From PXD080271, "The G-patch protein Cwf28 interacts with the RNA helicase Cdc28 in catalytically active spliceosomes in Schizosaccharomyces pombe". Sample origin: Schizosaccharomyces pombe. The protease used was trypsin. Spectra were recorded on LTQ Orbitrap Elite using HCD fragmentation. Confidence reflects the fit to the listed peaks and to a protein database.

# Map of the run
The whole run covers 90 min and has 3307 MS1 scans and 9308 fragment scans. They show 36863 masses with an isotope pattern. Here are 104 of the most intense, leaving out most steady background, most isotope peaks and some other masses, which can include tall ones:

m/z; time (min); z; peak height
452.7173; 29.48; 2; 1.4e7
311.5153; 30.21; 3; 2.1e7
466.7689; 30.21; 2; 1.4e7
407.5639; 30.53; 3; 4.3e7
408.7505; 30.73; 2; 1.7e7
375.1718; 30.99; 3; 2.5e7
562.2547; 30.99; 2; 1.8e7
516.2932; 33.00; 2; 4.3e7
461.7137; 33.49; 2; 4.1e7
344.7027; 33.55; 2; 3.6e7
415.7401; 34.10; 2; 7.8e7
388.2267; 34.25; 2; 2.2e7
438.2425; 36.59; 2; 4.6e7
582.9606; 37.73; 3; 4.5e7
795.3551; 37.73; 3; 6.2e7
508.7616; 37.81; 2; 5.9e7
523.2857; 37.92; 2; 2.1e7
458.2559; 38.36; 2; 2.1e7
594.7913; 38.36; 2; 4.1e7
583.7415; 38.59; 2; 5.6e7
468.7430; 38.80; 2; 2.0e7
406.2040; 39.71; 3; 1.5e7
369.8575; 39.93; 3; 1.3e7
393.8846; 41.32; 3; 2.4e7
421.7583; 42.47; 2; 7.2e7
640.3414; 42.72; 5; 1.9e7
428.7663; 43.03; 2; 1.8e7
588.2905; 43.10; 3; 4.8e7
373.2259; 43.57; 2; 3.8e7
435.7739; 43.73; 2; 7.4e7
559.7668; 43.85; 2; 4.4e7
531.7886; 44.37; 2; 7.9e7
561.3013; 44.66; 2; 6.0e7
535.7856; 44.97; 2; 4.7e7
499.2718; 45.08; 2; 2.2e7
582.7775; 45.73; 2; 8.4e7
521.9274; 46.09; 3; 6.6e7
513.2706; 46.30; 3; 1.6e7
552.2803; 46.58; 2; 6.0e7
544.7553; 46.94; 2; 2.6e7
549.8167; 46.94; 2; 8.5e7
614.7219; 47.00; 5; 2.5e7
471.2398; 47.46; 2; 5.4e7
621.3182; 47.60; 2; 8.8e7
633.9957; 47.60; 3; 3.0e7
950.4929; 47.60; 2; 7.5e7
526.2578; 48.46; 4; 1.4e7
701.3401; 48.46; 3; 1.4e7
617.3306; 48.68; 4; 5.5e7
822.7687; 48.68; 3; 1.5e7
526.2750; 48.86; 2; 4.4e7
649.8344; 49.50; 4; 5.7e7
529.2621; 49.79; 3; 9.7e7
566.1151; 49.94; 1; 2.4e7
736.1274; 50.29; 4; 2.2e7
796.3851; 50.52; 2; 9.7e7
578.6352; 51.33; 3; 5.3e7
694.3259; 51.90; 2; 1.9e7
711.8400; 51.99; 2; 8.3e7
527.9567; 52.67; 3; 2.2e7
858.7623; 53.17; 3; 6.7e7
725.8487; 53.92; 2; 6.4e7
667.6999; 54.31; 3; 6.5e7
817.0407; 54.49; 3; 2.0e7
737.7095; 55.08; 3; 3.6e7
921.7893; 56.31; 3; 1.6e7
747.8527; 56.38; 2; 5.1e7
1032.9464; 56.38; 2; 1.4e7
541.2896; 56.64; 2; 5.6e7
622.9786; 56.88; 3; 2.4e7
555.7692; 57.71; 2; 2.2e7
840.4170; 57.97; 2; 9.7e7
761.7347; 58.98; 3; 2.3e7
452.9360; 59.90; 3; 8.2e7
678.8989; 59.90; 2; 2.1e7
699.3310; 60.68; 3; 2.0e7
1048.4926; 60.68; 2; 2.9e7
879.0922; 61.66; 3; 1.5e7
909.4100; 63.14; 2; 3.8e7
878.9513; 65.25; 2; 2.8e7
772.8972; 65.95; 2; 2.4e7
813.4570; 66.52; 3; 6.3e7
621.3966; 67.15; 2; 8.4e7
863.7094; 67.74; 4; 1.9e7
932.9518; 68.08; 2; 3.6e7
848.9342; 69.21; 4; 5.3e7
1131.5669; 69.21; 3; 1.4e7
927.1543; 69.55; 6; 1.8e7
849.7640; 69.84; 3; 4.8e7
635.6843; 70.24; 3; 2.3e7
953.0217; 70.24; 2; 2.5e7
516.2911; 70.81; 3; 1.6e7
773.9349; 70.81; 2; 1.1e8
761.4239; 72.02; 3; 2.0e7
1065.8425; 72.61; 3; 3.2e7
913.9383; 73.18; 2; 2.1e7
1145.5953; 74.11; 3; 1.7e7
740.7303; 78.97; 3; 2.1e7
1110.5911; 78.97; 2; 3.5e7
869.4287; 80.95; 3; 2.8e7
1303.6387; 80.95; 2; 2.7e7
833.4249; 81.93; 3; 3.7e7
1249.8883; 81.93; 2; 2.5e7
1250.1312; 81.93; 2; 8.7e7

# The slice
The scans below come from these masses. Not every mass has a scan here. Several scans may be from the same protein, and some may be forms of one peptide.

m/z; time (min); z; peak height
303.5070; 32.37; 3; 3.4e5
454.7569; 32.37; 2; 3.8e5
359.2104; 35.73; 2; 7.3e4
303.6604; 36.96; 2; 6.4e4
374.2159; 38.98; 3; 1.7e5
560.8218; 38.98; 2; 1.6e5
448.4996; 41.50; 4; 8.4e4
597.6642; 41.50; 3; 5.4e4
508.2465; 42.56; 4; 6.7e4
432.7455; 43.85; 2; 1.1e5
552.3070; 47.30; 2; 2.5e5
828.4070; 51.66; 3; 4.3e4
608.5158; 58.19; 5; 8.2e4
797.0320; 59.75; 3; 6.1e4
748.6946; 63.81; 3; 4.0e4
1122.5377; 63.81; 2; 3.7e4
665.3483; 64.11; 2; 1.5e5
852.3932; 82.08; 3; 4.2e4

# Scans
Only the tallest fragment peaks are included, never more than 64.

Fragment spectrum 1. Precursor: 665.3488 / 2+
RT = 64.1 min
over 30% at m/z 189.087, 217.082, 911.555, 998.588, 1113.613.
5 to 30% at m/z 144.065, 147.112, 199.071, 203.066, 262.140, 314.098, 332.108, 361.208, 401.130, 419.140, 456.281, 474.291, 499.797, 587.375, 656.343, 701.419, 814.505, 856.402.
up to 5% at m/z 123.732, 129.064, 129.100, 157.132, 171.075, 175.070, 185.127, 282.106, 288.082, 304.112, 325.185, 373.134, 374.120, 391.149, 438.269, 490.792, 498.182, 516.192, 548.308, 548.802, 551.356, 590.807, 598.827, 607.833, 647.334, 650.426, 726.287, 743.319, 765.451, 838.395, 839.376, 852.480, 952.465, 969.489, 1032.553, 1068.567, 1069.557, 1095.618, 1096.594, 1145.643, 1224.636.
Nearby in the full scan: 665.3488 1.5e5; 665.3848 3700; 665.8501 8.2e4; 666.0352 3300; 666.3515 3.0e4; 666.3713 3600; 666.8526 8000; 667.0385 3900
Annotation:
y1-H2O	129.10
y1	147.11
DS-CO internal	175.07
a2	189.09
b2-H2O	199.07
DS internal	203.07
b2	217.08
y2	262.14
a3	304.11
b3-H2O	314.10
PLN internal	325.19
b3	332.11
y3	361.21
a4	391.15
b4-H2O	401.13
b4	419.14
PLNI internal	438.27
y8^2+	456.28
y4	474.29
y9-H2O^2+	490.79
b5-H2O	498.18
y9^2+	499.80
b5	516.19
y10-H2O^2+	548.31
y10-NH3^2+	548.80
PLNIL internal	551.36
y5	587.38
y11-H2O^2+	598.83
y11^2+	607.83
PLNILV internal	650.43
precursor-H2O^2+	656.34
y6	701.42
b7-NH3	726.29
b7	743.32
y7	814.51
b8-H2O	838.40
b8-NH3	839.38
b8	856.40
y8	911.56
b9-NH3	952.47
b9	969.49
y9	998.59
y10-NH3	1096.59
y10	1113.61
Proposed sequence: DTDSPLNILVDK
ID confidence: very strong, 99%
Protein: GYF domain-containing protein mpd2 (mpd2, O36025)

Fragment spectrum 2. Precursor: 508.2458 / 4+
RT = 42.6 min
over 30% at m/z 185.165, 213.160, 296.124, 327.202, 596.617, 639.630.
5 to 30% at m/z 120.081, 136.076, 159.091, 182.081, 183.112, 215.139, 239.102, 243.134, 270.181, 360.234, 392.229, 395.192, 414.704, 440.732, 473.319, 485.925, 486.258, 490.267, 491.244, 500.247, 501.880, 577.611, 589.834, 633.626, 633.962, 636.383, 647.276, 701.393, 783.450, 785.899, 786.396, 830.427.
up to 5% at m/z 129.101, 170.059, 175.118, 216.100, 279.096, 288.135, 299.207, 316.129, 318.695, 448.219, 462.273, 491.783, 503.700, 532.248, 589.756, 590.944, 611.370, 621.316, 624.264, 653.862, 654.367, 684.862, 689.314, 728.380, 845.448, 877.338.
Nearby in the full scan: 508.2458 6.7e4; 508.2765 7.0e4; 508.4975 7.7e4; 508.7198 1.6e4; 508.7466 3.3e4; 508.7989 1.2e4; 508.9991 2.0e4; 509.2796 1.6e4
Annotation:
imm. F	120.08
imm. Y	136.08
y1	175.12
a2	215.14
b2	243.13
LGK internal	299.21
y5^2+	318.70
y3	360.23
y6^2+	392.23
YLGK internal	462.27
y4	473.32
y12^3+	485.93
y12^3+ iso1	486.26
y8^2+	491.78
y14^3+	577.61
y15^3+	596.62
b11^2+	624.26
y5	636.38
y16^3+	639.63
y11^2+	684.86
y12^2+	728.38
y6	783.45
y13^2+	785.90
y13^2+ iso1	786.40
Proposed sequence: IEGC[Carbamidomethyl]DSKEEAQFYLGKR
ID confidence: very strong, 99%
Protein: Large ribosomal subunit protein eL33B (rpl35a, Q9USG6) (or a close relative)

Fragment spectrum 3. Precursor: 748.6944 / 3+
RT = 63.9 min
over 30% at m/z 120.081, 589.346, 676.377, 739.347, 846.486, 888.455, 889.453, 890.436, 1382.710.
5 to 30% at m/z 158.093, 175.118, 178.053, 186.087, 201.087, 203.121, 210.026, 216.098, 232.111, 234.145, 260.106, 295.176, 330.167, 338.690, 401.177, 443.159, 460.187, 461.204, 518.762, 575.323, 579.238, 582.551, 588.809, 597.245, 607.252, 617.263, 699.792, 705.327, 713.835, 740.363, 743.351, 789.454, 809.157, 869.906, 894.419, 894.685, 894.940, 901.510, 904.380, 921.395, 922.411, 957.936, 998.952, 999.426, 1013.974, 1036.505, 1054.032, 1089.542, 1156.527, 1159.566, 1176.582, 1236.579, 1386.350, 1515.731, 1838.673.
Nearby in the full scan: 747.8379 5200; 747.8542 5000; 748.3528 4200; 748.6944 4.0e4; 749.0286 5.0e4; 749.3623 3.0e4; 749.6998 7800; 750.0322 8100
Annotation:
imm. F	120.08
a2	158.09
y1	175.12
b2	186.09
y5^2+	295.18
y6^2+	338.69
b4	401.18
y11^2+	588.81
y5	589.35
b6-H2O	617.26
y6	676.38
y7	789.45
y8	846.49
b9-NH3	904.38
b9	921.40
y11-NH3	1159.57
y11	1176.58
Proposed sequence: NANTSFTNAFSNEGISPGFLR
ID confidence: strong, 90%
Protein: GYF domain-containing protein mpd2 (mpd2, O36025)

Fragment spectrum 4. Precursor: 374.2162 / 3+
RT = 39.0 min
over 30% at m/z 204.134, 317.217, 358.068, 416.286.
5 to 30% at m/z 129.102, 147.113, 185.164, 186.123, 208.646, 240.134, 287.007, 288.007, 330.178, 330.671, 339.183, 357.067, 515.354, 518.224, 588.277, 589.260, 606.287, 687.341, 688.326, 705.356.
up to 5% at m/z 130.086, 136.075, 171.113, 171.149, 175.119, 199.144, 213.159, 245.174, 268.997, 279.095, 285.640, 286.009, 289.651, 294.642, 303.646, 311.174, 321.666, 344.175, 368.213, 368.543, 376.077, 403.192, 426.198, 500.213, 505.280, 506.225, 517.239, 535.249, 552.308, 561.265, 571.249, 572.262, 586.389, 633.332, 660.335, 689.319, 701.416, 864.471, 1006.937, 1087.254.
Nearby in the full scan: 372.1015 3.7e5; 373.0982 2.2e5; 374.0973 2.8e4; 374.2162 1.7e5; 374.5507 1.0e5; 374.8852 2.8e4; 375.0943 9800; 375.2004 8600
Annotation:
y1-H2O	129.10
y1-NH3	130.09
imm. Y	136.08
y1	147.11
AV internal	171.11
VV-CO internal	171.15
VL-CO internal	185.16
y2-H2O	186.12
VV internal	199.14
y2	204.13
y4^2+	208.65
VL internal	213.16
b2-NH3	240.13
YD internal	279.10
b5-H2O^2+	294.64
b5^2+	303.65
y3	317.22
b6-H2O^2+	344.18
precursor-H2O^3+	368.21
precursor-NH3^3+	368.54
b3-NH3	403.19
y4	416.29
y5	515.35
b4-H2O	517.24
b4-NH3	518.22
b4	535.25
y6	586.39
b5-H2O	588.28
b5-NH3	589.26
b5	606.29
b6-H2O	687.34
b6-NH3	688.33
y7	701.42
b6	705.36
Proposed sequence: QKYDAVVLGK
ID confidence: very strong, 99%
Protein: Large ribosomal subunit protein uL5A (rpl1101, P0CT77)

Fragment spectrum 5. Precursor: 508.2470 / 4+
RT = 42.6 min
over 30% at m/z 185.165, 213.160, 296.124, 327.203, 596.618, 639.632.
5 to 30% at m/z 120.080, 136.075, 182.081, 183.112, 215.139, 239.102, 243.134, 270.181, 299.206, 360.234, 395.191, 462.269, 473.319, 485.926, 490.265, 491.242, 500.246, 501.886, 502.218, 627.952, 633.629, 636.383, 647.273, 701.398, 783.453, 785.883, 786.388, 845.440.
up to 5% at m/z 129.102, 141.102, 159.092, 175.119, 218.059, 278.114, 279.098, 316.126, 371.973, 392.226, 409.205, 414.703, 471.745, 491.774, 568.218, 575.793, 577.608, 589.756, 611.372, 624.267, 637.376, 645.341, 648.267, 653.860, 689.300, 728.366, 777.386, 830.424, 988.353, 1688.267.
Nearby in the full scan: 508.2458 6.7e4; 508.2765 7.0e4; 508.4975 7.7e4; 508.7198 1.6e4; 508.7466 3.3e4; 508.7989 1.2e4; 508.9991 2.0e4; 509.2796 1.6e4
Same precursor as scan 2 and at about the same time. Shared peaks include that scan's y6, y6^2+, y8^2+, y12^3+, y13^2+, y14^3+, y15^3+ and y16^3+.
Annotation:
imm. F	120.08
imm. Y	136.08
y1	175.12
a2	215.14
b2	243.13
LGK internal	299.21
y3	360.23
y6^2+	392.23
YLGK internal	462.27
y4	473.32
y12^3+	485.93
y8^2+	491.77
y14^3+	577.61
y15^3+	596.62
b11^2+	624.27
y5	636.38
y16^3+	639.63
y13-NH3^2+	777.39
y6	783.45
y13^2+	785.88
y13^2+ iso1	786.39
Proposed sequence: IEGC[Carbamidomethyl]DSKEEAQFYLGKR
ID confidence: very strong, 99%
Protein: Large ribosomal subunit protein eL33B (rpl35a, Q9USG6) (or a close relative)

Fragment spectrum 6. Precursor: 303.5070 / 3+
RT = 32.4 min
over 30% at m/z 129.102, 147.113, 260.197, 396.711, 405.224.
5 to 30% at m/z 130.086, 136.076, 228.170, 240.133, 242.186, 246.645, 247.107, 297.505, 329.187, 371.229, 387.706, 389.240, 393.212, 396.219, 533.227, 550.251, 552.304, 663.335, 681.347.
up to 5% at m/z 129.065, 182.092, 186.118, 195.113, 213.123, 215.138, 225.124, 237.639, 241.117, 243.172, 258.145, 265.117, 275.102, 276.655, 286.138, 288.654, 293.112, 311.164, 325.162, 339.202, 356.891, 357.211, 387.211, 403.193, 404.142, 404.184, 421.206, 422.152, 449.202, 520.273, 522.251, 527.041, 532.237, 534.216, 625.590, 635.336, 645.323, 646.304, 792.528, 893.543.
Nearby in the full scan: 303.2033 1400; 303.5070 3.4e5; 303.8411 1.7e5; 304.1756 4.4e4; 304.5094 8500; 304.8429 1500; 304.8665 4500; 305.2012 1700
Annotation:
y1-H2O	129.10
y1-NH3	130.09
imm. Y	136.08
y1	147.11
y3-H2O^2+	186.12
b2	228.17
KE-H2O internal	240.13
y2-H2O	242.19
y2-NH3	243.17
KE internal	258.15
y2	260.20
EY-CO internal	265.12
EY-H2O internal	275.10
y4^2+	276.66
EY internal	293.11
precursor-H2O^3+	297.51
b5^2+	325.16
b3-H2O	339.20
b3	357.21
y3-H2O	371.23
y3	389.24
y6-H2O^2+	396.22
y6-NH3^2+	396.71
EYE-H2O internal	404.14
y6^2+	405.22
KEY internal	421.21
EYE internal	422.15
b4	520.27
KEYE internal	550.25
y4	552.30
y5-H2O	663.34
y5	681.35
Proposed sequence: VKEYELK
ID confidence: very strong, 99%
Protein: Large ribosomal subunit protein uL5A (rpl1101, P0CT77)

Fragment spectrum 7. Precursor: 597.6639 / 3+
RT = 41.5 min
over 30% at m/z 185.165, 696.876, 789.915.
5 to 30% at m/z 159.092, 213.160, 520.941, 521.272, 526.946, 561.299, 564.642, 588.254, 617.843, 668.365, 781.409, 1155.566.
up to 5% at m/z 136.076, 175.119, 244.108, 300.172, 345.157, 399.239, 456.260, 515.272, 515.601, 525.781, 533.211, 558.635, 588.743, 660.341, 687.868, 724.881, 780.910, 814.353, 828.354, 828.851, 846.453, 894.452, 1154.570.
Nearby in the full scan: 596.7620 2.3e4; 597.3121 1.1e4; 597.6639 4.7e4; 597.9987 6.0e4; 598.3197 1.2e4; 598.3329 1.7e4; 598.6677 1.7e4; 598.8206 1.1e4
Annotation:
imm. W	159.09
y1	175.12
a2	185.17
b2	213.16
WG internal	244.11
IW internal	300.17
WGT internal	345.16
b3	399.24
b4	456.26
y10^2+	525.78
y15^3+	526.95
y11^2+	561.30
y16^3+	564.64
y12^2+	617.84
y7	660.34
y13^2+	668.37
y14-H2O^2+	687.87
y14^2+	696.88
y15-H2O^2+	780.91
y15-NH3^2+	781.41
y15^2+	789.92
y16^2+	846.45
y9	894.45
Proposed sequence: VIWGTIARPHGNSGAVR
ID confidence: very strong, 99%
Protein: Large ribosomal subunit protein eL33B (rpl35a, Q9USG6)

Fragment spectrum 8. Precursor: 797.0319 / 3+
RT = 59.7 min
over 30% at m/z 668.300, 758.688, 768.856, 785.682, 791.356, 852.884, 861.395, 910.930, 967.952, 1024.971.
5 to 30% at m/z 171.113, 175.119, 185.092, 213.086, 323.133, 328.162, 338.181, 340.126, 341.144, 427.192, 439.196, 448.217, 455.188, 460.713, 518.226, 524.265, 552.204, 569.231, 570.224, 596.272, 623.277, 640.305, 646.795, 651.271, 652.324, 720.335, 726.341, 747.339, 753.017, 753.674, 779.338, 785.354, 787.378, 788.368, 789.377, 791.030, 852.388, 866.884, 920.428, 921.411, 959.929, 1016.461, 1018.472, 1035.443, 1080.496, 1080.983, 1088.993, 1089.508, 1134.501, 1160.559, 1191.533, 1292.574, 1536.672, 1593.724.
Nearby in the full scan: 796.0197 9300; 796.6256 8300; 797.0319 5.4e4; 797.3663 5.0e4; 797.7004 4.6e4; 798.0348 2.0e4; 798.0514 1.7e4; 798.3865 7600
Annotation:
y1	175.12
a2	185.09
b2	213.09
b3-H2O	323.13
NNV internal	328.16
y2	338.18
b3	341.14
a4	427.19
b4	455.19
y6^2+	460.71
y7^2+	518.23
y3	524.27
b5-NH3	552.20
b5	569.23
y9^2+	596.27
a6	640.31
y10^2+	646.80
b6-NH3	651.27
y4	652.32
b6	668.30
y11^2+	720.34
y18^3+	726.34
y19^3+	758.69
y12^2+	768.86
b7-NH3	779.34
y13-H2O^2+	788.37
y5	789.38
precursor-H2O^3+	791.03
precursor-NH3^3+	791.36
y14-H2O^2+	852.39
y14-NH3^2+	852.88
y14^2+	861.40
y15^2+	910.93
y6	920.43
y16^2+	967.95
y17-NH3^2+	1016.46
y17^2+	1024.97
y7	1035.44
y18^2+	1088.99
y8	1134.50
y9	1191.53
y10	1292.57
y13	1593.72
Proposed sequence: DPQNNVQGPFTGVDMHQWYR
ID confidence: very strong, 99%
Protein: GYF domain-containing protein mpd2 (mpd2, O36025)

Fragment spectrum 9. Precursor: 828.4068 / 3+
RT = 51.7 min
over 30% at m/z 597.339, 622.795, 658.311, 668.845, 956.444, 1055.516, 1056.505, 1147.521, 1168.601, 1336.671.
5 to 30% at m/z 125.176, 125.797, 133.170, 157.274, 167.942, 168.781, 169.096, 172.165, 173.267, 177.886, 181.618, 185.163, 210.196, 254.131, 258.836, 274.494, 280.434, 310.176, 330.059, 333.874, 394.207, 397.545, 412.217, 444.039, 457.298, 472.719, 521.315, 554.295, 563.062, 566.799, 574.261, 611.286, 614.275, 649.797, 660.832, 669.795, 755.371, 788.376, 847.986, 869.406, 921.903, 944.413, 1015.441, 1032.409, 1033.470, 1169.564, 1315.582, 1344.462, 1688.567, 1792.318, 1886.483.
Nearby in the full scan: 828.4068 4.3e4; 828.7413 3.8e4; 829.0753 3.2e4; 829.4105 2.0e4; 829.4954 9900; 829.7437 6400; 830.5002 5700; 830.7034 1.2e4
Annotation:
PA internal	169.10
y2	310.18
b4-H2O	394.21
b4	412.22
y4	554.30
y13^2+	668.85
y7	755.37
b8	788.38
y8	869.41
y9	956.44
b11	1033.47
y10	1055.52
b12	1147.52
y11	1168.60
y13	1336.67
Proposed sequence: NPTVSSTTSSANPAIVSNGGSPFYK
ID confidence: strong, 90%
Protein: GYF domain-containing protein mpd2 (mpd2, O36025)

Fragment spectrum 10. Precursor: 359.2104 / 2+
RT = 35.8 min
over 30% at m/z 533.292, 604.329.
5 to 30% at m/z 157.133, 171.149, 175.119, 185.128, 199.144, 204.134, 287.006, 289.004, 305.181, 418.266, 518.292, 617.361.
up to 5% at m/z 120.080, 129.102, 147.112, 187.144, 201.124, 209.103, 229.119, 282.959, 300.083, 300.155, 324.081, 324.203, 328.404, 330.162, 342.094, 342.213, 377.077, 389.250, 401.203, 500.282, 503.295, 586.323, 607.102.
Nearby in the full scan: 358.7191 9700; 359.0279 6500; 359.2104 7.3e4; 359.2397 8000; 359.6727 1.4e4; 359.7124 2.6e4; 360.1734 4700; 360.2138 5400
Annotation:
y1-H2O	129.10
y1	147.11
a2	157.13
b2	185.13
y4-NH3^2+	201.12
y2	204.13
DL internal	229.12
b3	300.16
y3	305.18
ADLT internal	401.20
y4	418.27
y5	533.29
y6-H2O	586.32
y6	604.33
Proposed sequence: IADLTGK
ID confidence: very strong, 99%
Protein: GYF domain-containing protein mpd2 (mpd2, O36025)

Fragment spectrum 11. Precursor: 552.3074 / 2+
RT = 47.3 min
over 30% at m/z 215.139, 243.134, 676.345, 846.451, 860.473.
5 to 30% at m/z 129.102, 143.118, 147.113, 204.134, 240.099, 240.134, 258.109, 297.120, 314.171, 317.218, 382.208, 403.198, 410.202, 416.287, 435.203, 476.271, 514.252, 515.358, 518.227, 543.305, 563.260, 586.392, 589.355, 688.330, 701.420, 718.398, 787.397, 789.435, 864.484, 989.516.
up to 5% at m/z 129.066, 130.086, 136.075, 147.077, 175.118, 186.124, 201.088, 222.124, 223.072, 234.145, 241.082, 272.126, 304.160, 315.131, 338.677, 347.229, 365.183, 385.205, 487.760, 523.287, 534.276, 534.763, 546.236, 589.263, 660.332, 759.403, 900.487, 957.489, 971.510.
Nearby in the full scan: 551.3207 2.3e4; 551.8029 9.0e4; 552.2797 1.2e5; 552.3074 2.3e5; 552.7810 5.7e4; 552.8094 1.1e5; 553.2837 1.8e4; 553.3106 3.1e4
Compared with scan 4, the neutral mass is about 17.03 Da lighter. Shared peaks include scan 4's y1, y2, y3, y4, y5, y6 and y7. Moved by the same mass: scan 4's b4 to 518.23, b5 to 589.26, b6 to 688.33.
Annotation:
y1-H2O	129.10
y1-NH3	130.09
imm. Y	136.08
y1	147.11
y2-H2O	186.12
y2	204.13
b2-H2O	222.12
b2	240.13
y3	317.22
b3	403.20
y4	416.29
y5	515.36
b4	518.23
precursor-H2O^2+	543.31
y6	586.39
b5	589.26
a6	660.33
b6	688.33
y7	701.42
a7	759.40
b7	787.40
y8	864.48
b8	900.49
Proposed sequence: [Gln->pyro-Glu]-QKYDAVVLGK
ID confidence: very strong, 99%
Protein: Large ribosomal subunit protein uL5A (rpl1101, P0CT77)
Looks chimeric with: EQGILQMER (2+), giving y1 175.12, b2 258.11, y2 304.16, b3 315.13, y3 435.20, y4 563.26, y5 676.35, y7 846.45

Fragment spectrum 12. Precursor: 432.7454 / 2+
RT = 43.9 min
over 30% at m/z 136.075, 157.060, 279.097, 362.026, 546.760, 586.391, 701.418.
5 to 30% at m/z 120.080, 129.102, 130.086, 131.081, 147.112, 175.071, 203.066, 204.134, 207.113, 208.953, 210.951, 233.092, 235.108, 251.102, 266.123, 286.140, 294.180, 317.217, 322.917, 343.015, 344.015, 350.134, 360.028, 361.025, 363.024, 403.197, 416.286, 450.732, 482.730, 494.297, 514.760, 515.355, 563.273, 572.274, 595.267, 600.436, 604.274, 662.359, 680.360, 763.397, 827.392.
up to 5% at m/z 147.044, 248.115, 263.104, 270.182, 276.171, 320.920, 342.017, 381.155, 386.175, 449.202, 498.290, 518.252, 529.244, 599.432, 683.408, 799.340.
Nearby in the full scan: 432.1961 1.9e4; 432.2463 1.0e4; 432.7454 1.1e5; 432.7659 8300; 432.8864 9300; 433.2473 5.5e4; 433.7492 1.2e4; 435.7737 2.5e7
Relative to scan 4, this peptide measures about 256.15 Da lighter. Recurring here: scan 4's y1, y2, y3, y4, y5, y6 and y7. Shifted by that mass: that scan's b4 to 279.10 (b2 here), b5 to 350.13 (b3 here), b6 to 449.20 (b4 here).
Annotation:
y1-H2O	129.10
y1-NH3	130.09
imm. Y	136.08
y1	147.11
y2	204.13
a2	251.10
AVV internal	270.18
b2	279.10
DAV internal	286.14
y3	317.22
b3	350.13
y4	416.29
b4	449.20
y5	515.36
y6	586.39
y7-H2O	683.41
y7	701.42
Proposed sequence: YDAVVLGK
ID confidence: very strong, 99%
Protein: Large ribosomal subunit protein uL5A (rpl1101, P0CT77)

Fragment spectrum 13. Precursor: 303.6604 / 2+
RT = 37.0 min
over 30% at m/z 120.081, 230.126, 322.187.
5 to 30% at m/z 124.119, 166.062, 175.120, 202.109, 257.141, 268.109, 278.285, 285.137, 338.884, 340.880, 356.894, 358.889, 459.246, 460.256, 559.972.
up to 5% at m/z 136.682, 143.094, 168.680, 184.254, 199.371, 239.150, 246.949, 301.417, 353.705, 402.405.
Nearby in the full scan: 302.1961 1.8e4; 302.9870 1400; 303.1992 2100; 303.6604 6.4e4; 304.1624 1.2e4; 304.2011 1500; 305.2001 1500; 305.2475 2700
Annotation: no assignments
Proposed sequence: unidentified

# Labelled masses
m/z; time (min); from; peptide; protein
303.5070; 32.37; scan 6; VKEYELK; rpl1101
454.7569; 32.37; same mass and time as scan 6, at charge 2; VKEYELK; rpl1101
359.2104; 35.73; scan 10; IADLTGK; mpd2
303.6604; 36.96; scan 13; unassigned; -
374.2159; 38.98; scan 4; QKYDAVVLGK; rpl1101
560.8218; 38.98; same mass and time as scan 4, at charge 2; QKYDAVVLGK; rpl1101
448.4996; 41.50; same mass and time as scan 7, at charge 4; VIWGTIARPHGNSGAVR; rpl35a
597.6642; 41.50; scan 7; VIWGTIARPHGNSGAVR; rpl35a
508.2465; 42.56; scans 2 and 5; IEGC[Carbamidomethyl]DSKEEAQFYLGKR; rpl35a (or a close relative)
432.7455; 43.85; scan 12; YDAVVLGK; rpl1101
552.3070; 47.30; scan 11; [Gln->pyro-Glu]-QKYDAVVLGK; rpl1101
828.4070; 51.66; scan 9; NPTVSSTTSSANPAIVSNGGSPFYK; mpd2
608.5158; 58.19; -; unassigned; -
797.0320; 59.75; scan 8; DPQNNVQGPFTGVDMHQWYR; mpd2
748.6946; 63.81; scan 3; NANTSFTNAFSNEGISPGFLR; mpd2
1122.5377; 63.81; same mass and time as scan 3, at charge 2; NANTSFTNAFSNEGISPGFLR; mpd2
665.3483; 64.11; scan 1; DTDSPLNILVDK; mpd2
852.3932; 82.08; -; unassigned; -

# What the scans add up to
- Scans 1, 3, 8, 9 and 10: 5 peptides of GYF domain-containing protein mpd2 (mpd2, O36025). These scans cover residues 93-117, 140-160, 317-328, 393-412 and 936-942 of its 992 residues.
- Scans 2, 5 and 7: 2 peptides of Large ribosomal subunit protein eL33B (rpl35a, Q9USG6). These scans cover residues 33-49 and 67-83 of its 108 residues. 1 of the peptides could also come from a close relative.
- Scans 4, 6, 11 and 12: 3 peptides of Large ribosomal subunit protein uL5A (rpl1101, P0CT77). These scans cover residues 86-92 and 165-174 of its 174 residues.